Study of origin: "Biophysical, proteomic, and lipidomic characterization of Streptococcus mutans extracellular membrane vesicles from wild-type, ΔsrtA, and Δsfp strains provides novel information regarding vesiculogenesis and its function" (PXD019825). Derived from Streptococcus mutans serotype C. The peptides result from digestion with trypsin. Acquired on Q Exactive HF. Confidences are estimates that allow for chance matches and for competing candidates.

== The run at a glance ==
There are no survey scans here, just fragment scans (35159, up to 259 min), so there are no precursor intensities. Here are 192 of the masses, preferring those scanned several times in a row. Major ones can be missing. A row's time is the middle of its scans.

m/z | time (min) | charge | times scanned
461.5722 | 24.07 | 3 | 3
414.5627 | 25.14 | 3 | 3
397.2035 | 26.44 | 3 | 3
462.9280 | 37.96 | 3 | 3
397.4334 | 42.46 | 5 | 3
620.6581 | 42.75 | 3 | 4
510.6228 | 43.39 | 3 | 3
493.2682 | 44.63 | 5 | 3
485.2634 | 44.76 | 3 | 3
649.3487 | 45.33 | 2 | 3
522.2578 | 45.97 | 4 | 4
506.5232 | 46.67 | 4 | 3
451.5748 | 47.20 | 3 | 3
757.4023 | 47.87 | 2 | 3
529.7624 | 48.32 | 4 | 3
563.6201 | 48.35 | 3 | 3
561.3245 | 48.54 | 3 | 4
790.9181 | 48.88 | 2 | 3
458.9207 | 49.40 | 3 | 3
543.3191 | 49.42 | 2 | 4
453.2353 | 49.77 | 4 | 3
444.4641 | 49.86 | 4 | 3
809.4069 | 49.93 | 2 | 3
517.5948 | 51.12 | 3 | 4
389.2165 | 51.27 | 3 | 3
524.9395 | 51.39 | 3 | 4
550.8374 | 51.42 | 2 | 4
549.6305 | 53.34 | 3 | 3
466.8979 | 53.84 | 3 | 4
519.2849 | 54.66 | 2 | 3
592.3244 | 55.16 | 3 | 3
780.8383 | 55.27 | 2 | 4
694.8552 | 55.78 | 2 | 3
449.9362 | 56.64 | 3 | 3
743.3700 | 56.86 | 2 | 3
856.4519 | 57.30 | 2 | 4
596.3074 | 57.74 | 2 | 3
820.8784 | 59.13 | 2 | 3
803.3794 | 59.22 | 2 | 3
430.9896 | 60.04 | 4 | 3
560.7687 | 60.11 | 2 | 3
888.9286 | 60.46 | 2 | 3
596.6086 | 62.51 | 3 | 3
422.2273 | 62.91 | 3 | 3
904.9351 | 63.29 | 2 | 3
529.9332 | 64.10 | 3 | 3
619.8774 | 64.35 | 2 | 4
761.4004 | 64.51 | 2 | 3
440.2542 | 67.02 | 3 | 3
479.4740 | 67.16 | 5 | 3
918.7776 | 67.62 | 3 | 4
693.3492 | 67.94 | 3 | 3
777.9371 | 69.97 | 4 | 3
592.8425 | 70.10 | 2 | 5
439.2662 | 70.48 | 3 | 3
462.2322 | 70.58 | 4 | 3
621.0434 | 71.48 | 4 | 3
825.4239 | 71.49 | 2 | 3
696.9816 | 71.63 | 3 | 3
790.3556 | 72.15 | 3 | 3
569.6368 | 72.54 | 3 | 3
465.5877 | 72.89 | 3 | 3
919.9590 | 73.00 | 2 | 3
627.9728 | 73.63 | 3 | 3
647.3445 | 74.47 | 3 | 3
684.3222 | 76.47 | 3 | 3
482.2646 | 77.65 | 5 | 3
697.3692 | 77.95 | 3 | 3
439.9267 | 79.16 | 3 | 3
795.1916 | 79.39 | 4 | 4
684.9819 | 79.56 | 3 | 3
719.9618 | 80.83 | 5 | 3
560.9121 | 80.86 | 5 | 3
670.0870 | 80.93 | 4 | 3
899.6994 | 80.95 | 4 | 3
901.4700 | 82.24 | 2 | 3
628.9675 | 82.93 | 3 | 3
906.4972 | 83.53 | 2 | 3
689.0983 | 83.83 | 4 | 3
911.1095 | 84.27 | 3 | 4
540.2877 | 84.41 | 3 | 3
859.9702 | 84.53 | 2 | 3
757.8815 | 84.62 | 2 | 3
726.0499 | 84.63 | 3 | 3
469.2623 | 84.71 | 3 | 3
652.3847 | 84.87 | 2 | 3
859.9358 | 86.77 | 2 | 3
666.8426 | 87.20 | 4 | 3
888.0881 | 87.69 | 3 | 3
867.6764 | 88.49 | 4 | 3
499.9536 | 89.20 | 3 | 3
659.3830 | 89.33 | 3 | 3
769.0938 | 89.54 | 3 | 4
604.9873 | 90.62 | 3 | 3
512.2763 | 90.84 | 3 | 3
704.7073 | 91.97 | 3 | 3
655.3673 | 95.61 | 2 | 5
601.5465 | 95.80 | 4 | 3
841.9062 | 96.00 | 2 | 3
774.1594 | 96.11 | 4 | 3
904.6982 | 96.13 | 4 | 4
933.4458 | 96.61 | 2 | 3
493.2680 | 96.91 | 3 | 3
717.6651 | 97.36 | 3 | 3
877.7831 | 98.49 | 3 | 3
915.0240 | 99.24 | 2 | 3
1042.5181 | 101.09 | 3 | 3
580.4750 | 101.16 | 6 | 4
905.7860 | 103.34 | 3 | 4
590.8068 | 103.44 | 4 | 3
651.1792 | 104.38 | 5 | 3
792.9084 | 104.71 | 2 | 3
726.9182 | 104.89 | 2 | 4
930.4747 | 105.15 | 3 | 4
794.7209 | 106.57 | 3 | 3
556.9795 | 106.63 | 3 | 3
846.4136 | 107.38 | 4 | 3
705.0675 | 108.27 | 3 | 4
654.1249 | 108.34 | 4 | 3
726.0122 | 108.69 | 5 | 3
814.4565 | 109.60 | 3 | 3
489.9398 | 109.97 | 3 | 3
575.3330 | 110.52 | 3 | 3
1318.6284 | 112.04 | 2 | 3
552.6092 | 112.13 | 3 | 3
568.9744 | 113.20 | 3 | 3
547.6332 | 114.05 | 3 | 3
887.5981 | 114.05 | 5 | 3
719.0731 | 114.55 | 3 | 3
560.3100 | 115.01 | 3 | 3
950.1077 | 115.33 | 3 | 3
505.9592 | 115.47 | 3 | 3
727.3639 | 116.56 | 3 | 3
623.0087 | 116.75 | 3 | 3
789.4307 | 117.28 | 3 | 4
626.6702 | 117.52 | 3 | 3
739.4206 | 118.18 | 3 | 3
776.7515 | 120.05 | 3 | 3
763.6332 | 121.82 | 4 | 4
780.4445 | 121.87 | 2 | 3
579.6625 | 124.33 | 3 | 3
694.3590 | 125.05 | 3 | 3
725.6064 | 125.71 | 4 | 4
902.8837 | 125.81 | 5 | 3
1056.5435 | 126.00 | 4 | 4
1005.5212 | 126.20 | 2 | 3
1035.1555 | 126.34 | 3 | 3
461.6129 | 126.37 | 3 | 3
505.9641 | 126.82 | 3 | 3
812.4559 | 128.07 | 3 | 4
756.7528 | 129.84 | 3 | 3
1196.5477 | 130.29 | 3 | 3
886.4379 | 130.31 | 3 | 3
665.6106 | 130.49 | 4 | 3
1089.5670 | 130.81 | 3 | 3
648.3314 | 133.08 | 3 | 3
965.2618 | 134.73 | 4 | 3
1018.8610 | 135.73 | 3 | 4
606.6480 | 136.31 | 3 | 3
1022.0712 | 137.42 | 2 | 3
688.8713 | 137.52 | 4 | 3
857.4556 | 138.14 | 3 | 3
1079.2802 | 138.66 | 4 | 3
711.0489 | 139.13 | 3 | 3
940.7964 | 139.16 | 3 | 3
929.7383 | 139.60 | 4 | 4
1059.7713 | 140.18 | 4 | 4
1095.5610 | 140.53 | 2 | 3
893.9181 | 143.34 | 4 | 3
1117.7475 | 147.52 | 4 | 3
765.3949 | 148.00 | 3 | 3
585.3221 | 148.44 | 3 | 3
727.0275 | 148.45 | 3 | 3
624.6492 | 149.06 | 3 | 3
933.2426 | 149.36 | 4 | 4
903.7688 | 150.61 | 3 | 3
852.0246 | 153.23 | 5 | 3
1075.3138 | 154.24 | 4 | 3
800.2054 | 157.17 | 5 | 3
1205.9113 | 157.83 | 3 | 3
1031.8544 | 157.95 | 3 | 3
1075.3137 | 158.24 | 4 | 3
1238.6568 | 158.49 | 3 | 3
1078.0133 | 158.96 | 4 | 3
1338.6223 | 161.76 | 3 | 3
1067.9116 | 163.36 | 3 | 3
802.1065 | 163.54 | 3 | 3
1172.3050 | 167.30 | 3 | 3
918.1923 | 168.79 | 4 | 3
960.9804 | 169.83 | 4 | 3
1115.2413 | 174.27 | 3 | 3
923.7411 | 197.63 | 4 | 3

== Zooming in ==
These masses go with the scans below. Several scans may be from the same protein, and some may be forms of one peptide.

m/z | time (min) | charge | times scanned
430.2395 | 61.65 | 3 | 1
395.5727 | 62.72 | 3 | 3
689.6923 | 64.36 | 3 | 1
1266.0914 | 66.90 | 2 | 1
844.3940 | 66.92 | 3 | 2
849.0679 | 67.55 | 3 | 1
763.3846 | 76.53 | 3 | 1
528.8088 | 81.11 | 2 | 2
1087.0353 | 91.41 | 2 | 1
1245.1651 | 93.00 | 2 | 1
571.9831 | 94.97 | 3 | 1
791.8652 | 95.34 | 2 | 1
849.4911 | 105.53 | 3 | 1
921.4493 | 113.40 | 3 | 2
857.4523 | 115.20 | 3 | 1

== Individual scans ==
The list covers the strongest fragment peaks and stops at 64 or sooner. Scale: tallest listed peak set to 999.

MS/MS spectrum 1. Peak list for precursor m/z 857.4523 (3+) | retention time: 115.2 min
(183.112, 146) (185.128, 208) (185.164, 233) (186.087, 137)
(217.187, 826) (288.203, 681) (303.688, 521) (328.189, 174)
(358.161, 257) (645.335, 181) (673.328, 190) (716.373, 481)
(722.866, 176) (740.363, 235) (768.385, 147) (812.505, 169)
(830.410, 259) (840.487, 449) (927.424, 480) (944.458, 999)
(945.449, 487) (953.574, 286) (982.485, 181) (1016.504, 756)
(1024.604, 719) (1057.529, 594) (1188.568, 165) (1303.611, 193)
Matched peaks:
y2: 288.203
y5: 645.335
y6: 716.373
y7: 830.410
y8: 944.458
y9: 1057.529
y10: 1188.568
y11: 1303.611
b7: 840.487
b8: 953.574
b9: 1024.604
y8-NH3: 927.424
int(LA): 185.128
int(NA): 186.087
int(IED): 358.161
Possible sequences: {"KQLQTQLLAIEDMLNNAQNDLR isolated at M+1": "almost certain"}

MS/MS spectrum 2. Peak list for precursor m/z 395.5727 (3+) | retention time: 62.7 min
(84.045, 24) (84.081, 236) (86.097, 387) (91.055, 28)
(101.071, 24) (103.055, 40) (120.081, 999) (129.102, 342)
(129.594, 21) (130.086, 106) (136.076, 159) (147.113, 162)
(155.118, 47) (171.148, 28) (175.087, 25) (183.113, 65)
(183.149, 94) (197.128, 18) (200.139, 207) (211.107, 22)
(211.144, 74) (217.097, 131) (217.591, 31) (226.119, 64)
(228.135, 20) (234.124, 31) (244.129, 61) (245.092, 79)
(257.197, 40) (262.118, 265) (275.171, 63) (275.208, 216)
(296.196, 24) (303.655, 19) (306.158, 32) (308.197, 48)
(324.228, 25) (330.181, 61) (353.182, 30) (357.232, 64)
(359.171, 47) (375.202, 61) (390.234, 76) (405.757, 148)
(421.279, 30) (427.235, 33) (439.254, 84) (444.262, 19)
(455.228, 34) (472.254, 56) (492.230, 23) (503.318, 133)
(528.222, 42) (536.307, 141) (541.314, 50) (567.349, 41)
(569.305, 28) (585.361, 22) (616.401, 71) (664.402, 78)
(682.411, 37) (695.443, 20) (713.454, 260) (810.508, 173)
Matched peaks:
y1: 147.113
y2: 275.208
y3: 390.234
y4: 503.318
y5: 616.401
y6: 713.454
y6++: 357.232
y7: 810.508
y7++: 405.757
b2: 262.118
b3: 375.202
b4: 472.254
b5: 569.305
y1-H2O: 129.102
y1-NH3: 130.086
y2-H2O: 257.197
y2-NH3++: 129.594
y6-H2O: 695.443
b2-NH3: 245.092
b4-NH3: 455.228
a2: 234.124
a4: 444.262
a5: 541.314
int(IP-CO): 183.149
int(NI-CO): 200.139
int(IP): 211.144
int(NI): 228.135
int(DK): 244.129
int(IPP): 308.197
int(PLL): 324.228
int(IPPL): 421.279
int(PLLD): 439.254
int(PPLLD): 536.307
int(PLLDK): 567.349
int(PPLLDK): 664.402
imm(K-NH3): 84.081
imm(L/I): 86.097
imm(F): 120.081
Possible sequences: {"FNIPPLLDKK": "almost certain"}

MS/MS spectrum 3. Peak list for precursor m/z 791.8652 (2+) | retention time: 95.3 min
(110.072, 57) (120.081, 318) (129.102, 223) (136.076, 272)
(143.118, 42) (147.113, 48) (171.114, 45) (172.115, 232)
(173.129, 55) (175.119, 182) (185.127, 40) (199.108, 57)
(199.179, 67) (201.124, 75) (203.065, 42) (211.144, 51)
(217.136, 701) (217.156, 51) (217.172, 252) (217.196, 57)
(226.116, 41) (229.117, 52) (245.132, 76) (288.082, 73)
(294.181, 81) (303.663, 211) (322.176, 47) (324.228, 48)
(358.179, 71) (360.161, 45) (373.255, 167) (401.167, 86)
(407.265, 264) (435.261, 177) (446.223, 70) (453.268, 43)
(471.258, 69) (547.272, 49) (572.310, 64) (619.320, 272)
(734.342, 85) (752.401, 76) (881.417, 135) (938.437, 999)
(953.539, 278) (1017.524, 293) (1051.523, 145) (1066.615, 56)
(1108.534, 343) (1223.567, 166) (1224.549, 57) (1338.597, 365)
Matched peaks:
y1: 175.119
y3: 373.255
y5: 619.320
y6: 734.342
y7: 881.417
y8: 938.437
y9: 1051.523
y10: 1108.534
y11: 1223.567
y12: 1338.597
b2: 245.132
b3: 360.161
y4-NH3: 471.258
a2: 217.136
int(GI-CO): 143.118
int(GI): 171.114
int(ID-CO): 201.124
int(ID): 229.117
int(DDG): 288.082
int(IDDG): 401.167
imm(F): 120.081
Possible sequences: {"MIDDGIGFDMDVVR": "almost certain"}

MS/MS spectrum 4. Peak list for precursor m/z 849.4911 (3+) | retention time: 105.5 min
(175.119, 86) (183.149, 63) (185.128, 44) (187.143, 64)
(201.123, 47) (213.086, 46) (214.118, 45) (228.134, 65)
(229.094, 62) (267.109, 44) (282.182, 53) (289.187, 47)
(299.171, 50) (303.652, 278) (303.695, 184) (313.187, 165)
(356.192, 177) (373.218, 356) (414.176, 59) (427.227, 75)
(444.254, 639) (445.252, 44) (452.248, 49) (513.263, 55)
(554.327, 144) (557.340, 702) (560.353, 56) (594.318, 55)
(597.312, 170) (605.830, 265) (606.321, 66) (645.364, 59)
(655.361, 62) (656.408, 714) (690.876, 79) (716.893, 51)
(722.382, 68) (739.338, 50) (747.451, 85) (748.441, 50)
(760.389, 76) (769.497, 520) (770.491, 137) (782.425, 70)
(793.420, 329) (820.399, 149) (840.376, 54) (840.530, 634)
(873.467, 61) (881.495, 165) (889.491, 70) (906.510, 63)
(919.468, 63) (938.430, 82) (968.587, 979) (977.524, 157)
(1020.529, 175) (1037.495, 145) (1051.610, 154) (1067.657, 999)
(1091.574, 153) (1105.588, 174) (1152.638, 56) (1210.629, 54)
Matched peaks: no assignments
Possible sequences: no peptide assigned
Part of the spectrum fits: EHFPEVQAVEM[Oxidation]EGAAIAQAAYAAK, 3+, precursor 849.75. Ions: b2 267.109, y3 289.187, b3 414.176, y4 452.248, y7 722.382, b6 739.338, y8 793.420, y9 906.510, b8 938.430

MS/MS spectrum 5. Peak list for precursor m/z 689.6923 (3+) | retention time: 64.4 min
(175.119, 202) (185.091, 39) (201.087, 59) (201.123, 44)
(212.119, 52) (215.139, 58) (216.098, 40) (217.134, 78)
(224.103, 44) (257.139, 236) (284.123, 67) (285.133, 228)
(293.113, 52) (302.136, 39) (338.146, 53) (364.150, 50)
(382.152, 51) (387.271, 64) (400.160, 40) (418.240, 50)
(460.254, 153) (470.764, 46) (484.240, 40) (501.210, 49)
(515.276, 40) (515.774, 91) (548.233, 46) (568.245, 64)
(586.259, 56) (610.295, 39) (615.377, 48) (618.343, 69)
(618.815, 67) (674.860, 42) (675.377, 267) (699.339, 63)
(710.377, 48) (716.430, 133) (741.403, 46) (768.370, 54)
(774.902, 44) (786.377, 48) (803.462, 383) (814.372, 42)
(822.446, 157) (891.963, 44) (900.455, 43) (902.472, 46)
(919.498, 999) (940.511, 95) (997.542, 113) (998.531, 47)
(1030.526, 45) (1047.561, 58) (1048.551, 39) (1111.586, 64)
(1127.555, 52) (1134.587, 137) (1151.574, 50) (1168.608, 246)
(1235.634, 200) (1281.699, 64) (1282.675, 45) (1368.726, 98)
Matched peaks:
y1: 175.119
y3: 387.271
y5: 615.377
y6: 716.430
y7: 803.462
y8: 940.511
y8++: 470.764
y9: 997.542
y10: 1111.586
y11: 1168.608
y12: 1281.699
y13: 1368.726
y14++: 741.403
y17++: 891.963
b2: 285.133
b3: 400.160
b5: 586.259
b6: 699.339
b7: 786.377
b11: 1127.555
y11-NH3: 1151.574
b3-H2O: 382.152
b5-H2O: 568.245
b7-H2O: 768.370
a2: 257.139
int(LS): 201.123
int(DSV-H2O): 284.123
int(DSV): 302.136
Possible sequences: {"HFDSVLSLGNGHSTVEIVR": "almost certain"}
Probably co-isolated: GGGPSYEAITSQPFGSIKDR, 3+, precursor 689.68. Ions: y3 418.240, y6 675.377, y7 822.446, y8 919.498, y9 1047.561, y10 1134.587, y11 1235.634

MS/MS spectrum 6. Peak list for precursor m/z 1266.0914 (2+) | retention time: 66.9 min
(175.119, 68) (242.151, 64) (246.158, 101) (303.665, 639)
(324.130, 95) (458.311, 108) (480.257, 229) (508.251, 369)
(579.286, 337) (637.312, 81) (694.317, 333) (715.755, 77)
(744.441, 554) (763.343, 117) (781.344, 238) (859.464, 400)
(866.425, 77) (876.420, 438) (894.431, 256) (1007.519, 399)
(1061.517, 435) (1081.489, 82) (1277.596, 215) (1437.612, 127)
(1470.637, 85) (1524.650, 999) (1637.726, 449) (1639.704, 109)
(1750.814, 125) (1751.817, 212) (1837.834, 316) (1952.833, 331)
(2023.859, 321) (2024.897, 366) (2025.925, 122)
Matched peaks:
y1: 175.119
y2: 246.158
y4: 458.311
y7: 744.441
y8: 859.464
y10: 1061.517
y12: 1277.596
y13: 1437.612
y14: 1524.650
y15: 1637.726
y16: 1750.814
y17: 1837.834
b3: 242.151
b5: 508.251
b6: 579.286
b7: 694.317
b8: 781.344
b9: 894.431
b10: 1007.519
b14: 1470.637
b8-H2O: 763.343
b9-H2O: 876.420
a5: 480.257
int(HAD): 324.130
y16 iso1: 1751.817
Possible sequences: {"AGIEHADSLISC[Carbamidomethyl]TDSDDTNALVAR": "almost certain"}

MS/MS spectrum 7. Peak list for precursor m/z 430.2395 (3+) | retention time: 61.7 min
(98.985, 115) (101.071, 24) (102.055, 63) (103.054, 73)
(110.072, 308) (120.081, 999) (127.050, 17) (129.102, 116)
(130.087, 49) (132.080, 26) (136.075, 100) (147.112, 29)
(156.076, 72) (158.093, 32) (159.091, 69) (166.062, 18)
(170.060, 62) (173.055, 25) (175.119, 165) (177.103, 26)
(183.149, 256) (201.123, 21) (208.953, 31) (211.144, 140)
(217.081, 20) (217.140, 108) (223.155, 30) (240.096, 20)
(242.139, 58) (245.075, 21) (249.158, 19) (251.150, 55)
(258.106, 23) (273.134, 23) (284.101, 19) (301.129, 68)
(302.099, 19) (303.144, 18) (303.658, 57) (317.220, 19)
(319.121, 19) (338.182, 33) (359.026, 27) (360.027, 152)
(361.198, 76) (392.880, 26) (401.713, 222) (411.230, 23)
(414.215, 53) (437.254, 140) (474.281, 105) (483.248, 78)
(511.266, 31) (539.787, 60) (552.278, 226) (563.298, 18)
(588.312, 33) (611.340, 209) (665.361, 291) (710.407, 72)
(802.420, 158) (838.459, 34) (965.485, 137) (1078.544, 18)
Matched peaks:
y1: 175.119
y2: 338.182
y3: 437.254
y4: 552.278
y5: 665.361
y6: 802.420
y6++: 401.713
y7: 965.485
y7++: 483.248
y8++: 539.787
y9++: 588.312
b2: 211.144
y1-NH3: 158.093
a2: 183.149
int(HL-CO): 223.155
int(HL): 251.150
int(YH-CO): 273.134
int(YH): 301.129
int(LYH): 414.215
int(PLYH): 511.266
imm(H): 110.072
imm(Y): 136.075
Possible sequences: {"LPLYHLDVYR": "almost certain"}

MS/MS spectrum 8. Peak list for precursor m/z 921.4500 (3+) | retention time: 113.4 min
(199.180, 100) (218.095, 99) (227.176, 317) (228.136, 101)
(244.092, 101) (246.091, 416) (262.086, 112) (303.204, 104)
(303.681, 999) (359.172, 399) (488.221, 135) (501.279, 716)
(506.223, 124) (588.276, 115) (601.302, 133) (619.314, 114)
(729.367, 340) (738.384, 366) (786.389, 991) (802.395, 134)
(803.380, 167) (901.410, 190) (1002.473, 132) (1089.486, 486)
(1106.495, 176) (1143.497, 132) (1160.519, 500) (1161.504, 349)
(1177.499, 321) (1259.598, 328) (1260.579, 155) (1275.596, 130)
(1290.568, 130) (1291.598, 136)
Matched peaks: no assignments
Possible sequences: no confident match
Part of the spectrum fits: NMITGAAQM[Oxidation]DGAILVVASTDGPMPQTR, 3+, precursor 921.12. Ions: b2 246.091, b3 359.172, y4 501.279, y6 729.367, y7 786.389, y9 1002.473, b12 1177.499, y12 1259.598

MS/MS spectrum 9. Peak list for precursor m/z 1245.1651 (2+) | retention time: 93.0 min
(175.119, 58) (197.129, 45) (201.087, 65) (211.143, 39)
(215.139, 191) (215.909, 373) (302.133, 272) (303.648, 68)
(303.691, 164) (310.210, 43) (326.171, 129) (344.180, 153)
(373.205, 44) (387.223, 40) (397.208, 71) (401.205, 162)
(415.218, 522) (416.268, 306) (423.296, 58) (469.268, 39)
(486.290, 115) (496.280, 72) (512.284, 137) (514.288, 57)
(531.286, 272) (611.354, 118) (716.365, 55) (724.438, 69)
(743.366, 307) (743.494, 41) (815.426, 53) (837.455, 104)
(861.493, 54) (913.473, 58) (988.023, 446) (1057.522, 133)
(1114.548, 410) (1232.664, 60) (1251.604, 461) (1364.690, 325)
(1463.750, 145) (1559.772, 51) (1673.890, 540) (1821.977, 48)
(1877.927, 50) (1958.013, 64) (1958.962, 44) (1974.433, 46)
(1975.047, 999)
Matched peaks: no assignments
Possible sequences: no confident match
Part of the spectrum fits: LTEAVPGFPIVLHGGSGIPDDQIR, 2+, precursor 1244.66. Ions: y1 175.119, b2 215.139, b3 344.180, b4 415.218, b5 514.288, y4 531.286, y6 743.366, b8 815.426, y8 913.473, y10 1057.522, y11 1114.548, y12 1251.604, y13 1364.690, y16 1673.890, y19 1975.047

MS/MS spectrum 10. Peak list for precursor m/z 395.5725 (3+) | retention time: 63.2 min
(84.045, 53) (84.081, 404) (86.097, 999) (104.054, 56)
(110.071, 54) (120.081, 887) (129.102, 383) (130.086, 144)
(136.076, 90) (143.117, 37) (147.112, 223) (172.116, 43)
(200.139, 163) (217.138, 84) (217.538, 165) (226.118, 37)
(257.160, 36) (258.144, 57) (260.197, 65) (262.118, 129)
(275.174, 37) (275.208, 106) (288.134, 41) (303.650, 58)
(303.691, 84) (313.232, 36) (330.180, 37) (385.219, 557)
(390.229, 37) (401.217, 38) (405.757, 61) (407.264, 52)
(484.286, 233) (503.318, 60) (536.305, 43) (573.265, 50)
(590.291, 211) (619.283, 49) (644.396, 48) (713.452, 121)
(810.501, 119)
Same precursor as scan 2. Recurring here: scan 2's b2, y1, y2, y3, y4, y6, y7 and y7++.
Matched peaks:
y1: 147.112
y2: 275.208
y3: 390.229
y4: 503.318
y6: 713.452
y7: 810.501
y7++: 405.757
b2: 262.118
y1-H2O: 129.102
y1-NH3: 130.086
int(PPLLD): 536.305
imm(K-NH3): 84.081
imm(L/I): 86.097
imm(F): 120.081
Possible sequences: {"FNIPPLLDKK": "almost certain"}

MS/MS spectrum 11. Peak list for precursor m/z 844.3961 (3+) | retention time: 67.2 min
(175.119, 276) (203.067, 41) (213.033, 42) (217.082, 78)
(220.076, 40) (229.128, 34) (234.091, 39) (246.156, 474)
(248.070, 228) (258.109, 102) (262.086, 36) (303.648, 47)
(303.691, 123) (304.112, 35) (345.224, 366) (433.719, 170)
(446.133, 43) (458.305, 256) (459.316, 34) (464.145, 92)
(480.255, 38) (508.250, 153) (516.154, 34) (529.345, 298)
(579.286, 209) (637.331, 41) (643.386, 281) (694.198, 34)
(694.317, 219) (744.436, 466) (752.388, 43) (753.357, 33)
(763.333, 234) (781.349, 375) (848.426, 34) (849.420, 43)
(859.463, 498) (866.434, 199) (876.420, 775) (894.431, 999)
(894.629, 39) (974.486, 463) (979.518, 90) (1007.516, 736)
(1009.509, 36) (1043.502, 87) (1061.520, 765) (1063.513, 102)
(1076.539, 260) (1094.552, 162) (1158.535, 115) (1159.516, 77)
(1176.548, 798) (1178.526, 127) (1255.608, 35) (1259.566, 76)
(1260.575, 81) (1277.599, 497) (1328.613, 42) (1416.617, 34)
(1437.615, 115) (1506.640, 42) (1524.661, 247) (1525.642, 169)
Same neutral mass as scan 6, at another charge and at about the same time. Recurring here: that scan's y2, y4, y7, y8, y10, y12, y13 and y14.
Matched peaks:
y1: 175.119
y2: 246.156
y3: 345.224
y4: 458.305
y5: 529.345
y6: 643.386
y7: 744.436
y8: 859.463
y9: 974.486
y10: 1061.520
y11: 1176.548
y12: 1277.599
y13: 1437.615
y14: 1524.661
b5: 508.250
b6: 579.286
b7: 694.317
b8: 781.349
b9: 894.431
b10: 1007.516
b11: 1094.552
y2-NH3: 229.128
y10-H2O: 1043.502
y11-H2O: 1158.535
y11-NH3: 1159.516
y12-NH3: 1260.575
y14-H2O: 1506.640
b8-H2O: 763.333
b9-H2O: 876.420
b11-H2O: 1076.539
a5: 480.255
a8: 753.357
a9: 866.434
a10: 979.518
int(DS): 203.067
int(TD): 217.082
int(SC[Carbamidomethyl]-CO): 220.076
int(C[Carbamidomethyl]T-CO): 234.091
int(SC[Carbamidomethyl]): 248.070
int(C[Carbamidomethyl]T): 262.086
int(TDS): 304.112
int(SC[Carbamidomethyl]TD): 464.145
Possible sequences: {"AGIEHADSLISC[Carbamidomethyl]TDSDDTNALVAR": "almost certain"}

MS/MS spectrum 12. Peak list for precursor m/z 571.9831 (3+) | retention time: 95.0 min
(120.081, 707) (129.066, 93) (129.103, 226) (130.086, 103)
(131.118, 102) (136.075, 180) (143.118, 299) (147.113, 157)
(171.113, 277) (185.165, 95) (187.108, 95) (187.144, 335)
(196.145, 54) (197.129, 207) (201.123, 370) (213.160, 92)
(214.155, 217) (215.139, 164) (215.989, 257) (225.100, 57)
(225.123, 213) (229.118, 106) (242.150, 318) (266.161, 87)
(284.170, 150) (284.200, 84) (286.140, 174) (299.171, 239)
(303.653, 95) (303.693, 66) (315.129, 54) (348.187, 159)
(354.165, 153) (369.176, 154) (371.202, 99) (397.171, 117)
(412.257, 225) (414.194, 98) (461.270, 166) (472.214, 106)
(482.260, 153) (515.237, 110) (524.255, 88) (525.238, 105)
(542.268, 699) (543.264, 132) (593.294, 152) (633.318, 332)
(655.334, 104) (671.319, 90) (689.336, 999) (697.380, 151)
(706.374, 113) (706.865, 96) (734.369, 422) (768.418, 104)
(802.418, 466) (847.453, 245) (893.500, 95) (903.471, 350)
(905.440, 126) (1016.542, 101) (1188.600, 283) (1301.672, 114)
Matched peaks:
y1: 147.113
y4: 348.187
y5: 461.270
y7: 633.318
y8: 734.369
y9: 847.453
b2: 242.150
b6: 655.334
b7: 768.418
y1-H2O: 129.103
y1-NH3: 130.086
y2-NH3: 187.108
b2-NH3: 225.123
a2: 214.155
int(GDL): 286.140
int(AQD): 315.129
int(AQDV): 414.194
Possible sequences: {"LQAQDVLVLTGDLGSGK": "almost certain"}
Probably co-isolated: LGIQIGDLTLFGNSHK, 3+, precursor 571.65. Ions: b2 171.113, y2 284.170, y3 371.202, b4 412.257, y5 542.268, y6 689.336, y7 802.418, y8 903.471, y11 1188.600

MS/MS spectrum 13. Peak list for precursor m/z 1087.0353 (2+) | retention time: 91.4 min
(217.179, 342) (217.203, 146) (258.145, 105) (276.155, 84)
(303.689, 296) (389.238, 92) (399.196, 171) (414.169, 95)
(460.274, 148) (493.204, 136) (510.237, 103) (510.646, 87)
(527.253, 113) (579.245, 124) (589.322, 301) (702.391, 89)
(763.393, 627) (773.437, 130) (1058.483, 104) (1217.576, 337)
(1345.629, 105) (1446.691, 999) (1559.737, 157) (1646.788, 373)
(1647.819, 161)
Matched peaks:
y2: 276.155
y3: 389.238
y4: 460.274
y5: 589.322
y6: 702.391
y7: 773.437
y11: 1217.576
y12: 1345.629
y13: 1446.691
y15: 1646.788
b4: 399.196
b5: 527.253
y2-H2O: 258.145
b5-NH3: 510.237
int(GNNQ): 414.169
Possible sequences: {"LGNNQSITQEEADAIEAIEK": "almost certain"}

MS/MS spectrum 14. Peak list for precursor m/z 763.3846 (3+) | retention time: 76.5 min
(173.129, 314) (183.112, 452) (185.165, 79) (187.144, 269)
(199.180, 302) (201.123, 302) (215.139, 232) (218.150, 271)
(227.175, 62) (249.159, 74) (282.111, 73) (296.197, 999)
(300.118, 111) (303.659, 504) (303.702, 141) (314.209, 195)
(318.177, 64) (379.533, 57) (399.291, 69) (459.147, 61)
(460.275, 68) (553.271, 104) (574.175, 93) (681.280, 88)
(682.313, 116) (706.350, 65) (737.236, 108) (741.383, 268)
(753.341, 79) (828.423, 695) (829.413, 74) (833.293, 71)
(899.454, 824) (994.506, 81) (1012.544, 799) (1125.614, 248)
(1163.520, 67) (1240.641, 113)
Matched peaks:
y2: 218.150
y4: 460.275
y7: 741.383
y8: 828.423
y9: 899.454
y10: 1012.544
y11: 1125.614
y12: 1240.641
b2: 201.123
b3: 314.209
b10: 1163.520
b2-H2O: 183.112
b3-H2O: 296.197
a2: 173.129
int(TL-CO): 187.144
int(LI-CO): 199.180
int(TL): 215.139
int(LI): 227.175
int(DDNN): 459.147
Possible sequences: {"VTLIYDDNNDILASGSHLEAK": "almost certain"}

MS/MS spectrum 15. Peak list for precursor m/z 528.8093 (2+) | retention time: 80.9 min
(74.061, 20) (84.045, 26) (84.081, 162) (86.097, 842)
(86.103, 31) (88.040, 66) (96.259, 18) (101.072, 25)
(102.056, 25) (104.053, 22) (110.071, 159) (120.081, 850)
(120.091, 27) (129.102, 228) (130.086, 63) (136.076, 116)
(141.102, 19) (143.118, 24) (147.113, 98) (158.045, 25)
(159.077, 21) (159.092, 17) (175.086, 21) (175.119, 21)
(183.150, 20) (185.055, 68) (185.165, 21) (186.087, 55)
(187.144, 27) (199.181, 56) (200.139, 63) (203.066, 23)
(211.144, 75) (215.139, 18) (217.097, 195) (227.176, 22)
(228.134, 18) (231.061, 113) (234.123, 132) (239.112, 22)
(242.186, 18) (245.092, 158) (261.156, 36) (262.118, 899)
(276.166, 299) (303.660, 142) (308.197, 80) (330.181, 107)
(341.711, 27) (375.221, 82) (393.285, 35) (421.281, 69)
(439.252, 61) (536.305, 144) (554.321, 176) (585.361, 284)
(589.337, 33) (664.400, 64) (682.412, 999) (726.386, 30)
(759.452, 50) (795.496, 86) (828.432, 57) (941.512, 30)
Against scan 10, this peptide measures about 128.09 Da lighter. Shared peaks include scan 10's b2 and y1. Shifted by that mass, divided by the ion's charge: scan 10's y4 to 375.221 (y3 here), y6 to 585.361 (y5 here), y7 to 682.412 (y6 here), y7++ to 341.711 (y6++ here).
Matched peaks:
y1: 147.113
y3: 375.221
y5: 585.361
y6: 682.412
y6++: 341.711
y7: 795.496
b2: 262.118
y1-H2O: 129.102
y1-NH3: 130.086
y6-H2O: 664.400
b2-NH3: 245.092
a2: 234.123
int(IP-CO): 183.150
int(LL-CO): 199.181
int(NI-CO): 200.139
int(IP): 211.144
int(LL): 227.176
int(NI): 228.134
int(IPP): 308.197
int(IPPL): 421.281
int(PLLD): 439.252
int(PPLLD): 536.305
imm(K-NH3): 84.081
imm(L/I): 86.097
imm(D): 88.040
imm(F): 120.081
Possible sequences: {"FNIPPLLDK": "almost certain"}

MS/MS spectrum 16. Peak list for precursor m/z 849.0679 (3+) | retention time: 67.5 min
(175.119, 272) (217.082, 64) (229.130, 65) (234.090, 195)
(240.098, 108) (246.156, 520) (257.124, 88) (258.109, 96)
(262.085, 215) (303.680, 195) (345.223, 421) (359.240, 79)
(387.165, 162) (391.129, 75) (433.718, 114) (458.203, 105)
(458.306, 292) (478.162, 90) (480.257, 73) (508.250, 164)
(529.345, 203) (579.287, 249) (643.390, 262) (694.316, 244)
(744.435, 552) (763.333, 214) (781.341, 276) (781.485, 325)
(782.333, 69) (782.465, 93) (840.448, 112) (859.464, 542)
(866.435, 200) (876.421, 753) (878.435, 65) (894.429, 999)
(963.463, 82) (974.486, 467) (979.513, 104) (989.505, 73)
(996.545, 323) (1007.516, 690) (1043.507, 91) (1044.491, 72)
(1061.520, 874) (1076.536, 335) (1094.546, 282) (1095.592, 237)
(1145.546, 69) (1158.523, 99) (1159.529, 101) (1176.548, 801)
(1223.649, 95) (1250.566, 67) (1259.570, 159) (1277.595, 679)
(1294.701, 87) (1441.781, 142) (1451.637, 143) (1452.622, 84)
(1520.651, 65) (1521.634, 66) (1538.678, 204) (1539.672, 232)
Relative to scan 6, this peptide measures about 14.01 Da heavier. Shared peaks include scan 6's b10, y1, y2, y4, y7, y8, y10 and y12. Moved by the same mass: scan 6's y13 to 1451.637, y14 to 1538.678.
Matched peaks:
y1: 175.119
y2: 246.156
y3: 345.223
y4: 458.306
y5: 529.345
y6: 643.390
y7: 744.435
y8: 859.464
y9: 974.486
y10: 1061.520
y11: 1176.548
y12: 1277.595
y13: 1451.637
y14: 1538.678
b5: 508.250
b6: 579.287
b7: 694.316
b8: 781.341
b9: 894.429
b10: 1007.516
b11: 1094.546
y2-NH3: 229.130
y10-H2O: 1043.507
y10-NH3: 1044.491
y11-NH3: 1159.529
y14-H2O: 1520.651
y14-NH3: 1521.634
b8-H2O: 763.333
b9-H2O: 876.421
b10-H2O: 989.505
b11-H2O: 1076.536
a5: 480.257
a9: 866.435
a10: 979.513
int(TD): 217.082
int(SC[Propionamide]-CO): 234.090
int(SC[Propionamide]): 262.085
int(C[Propionamide]TD): 391.129
int(SC[Propionamide]TD): 478.162
y14 iso1: 1539.672
Possible sequences: {"AGIEHADSLISC[Propionamide]TDSDDTNALVAR": "highly likely"}

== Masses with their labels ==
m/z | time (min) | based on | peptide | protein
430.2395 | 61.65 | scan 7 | LPLYHLDVYR | tsaE
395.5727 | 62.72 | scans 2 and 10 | FNIPPLLDKK | Trk system potassium uptake protein TrkA (A0AAX1K2S7)
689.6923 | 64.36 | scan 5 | HFDSVLSLGNGHSTVEIVR | Trk system potassium uptake protein TrkA (A0AAX1K2S7)
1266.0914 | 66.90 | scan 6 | AGIEHADSLISC[Carbamidomethyl]TDSDDTNALVAR | Trk system potassium uptake protein TrkA (A0AAX1K2S7)
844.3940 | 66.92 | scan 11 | AGIEHADSLISC[Carbamidomethyl]TDSDDTNALVAR | Trk system potassium uptake protein TrkA (A0AAX1K2S7)
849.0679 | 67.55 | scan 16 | AGIEHADSLISC[Propionamide]TDSDDTNALVAR | Trk system potassium uptake protein TrkA (A0AAX1K2S7)
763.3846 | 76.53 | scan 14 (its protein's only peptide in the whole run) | VTLIYDDNNDILASGSHLEAK | DNA/RNA non-specific endonuclease (A0AAX1K343) (rests on one peptide)
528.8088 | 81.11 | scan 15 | FNIPPLLDK | Trk system potassium uptake protein TrkA (A0AAX1K2S7)
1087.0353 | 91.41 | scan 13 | LGNNQSITQEEADAIEAIEK | PTS sugar transporter subunit IIB (A0AAX1K2C7)
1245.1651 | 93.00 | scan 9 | unlabelled | -
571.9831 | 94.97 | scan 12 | LQAQDVLVLTGDLGSGK | tsaE
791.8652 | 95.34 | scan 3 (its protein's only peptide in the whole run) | MIDDGIGFDMDVVR | Sensor histidine kinase (A0AAX1K0T8) (rests on one peptide)
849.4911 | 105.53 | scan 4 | unlabelled | -
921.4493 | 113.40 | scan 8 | unlabelled | -
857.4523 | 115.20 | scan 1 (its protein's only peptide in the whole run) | KQLQTQLLAIEDMLNNAQNDLR isolated at M+1 | Sensor histidine kinase (A0AAX1K0T8) (rests on one peptide)

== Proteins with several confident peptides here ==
- Scans 1 and 3: 2 peptides of Sensor histidine kinase (IGS65_005490, A0AAX1K0T8). These scans cover residues 168-189 and 276-289 of its 334 residues.
- Scans 2, 5, 6, 10, 11, 15 and 16: 4 peptides of Trk system potassium uptake protein TrkA (IGS65_000920, A0AAX1K2S7). These scans cover residues 61-84 and 134-162 of its 217 residues.
- Scans 7 and 12: 2 peptides of tRNA threonylcarbamoyladenosine biosynthesis protein TsaE (tsaE, A0AAX1K147). These scans cover residues 21-37 and 69-78 of its 147 residues.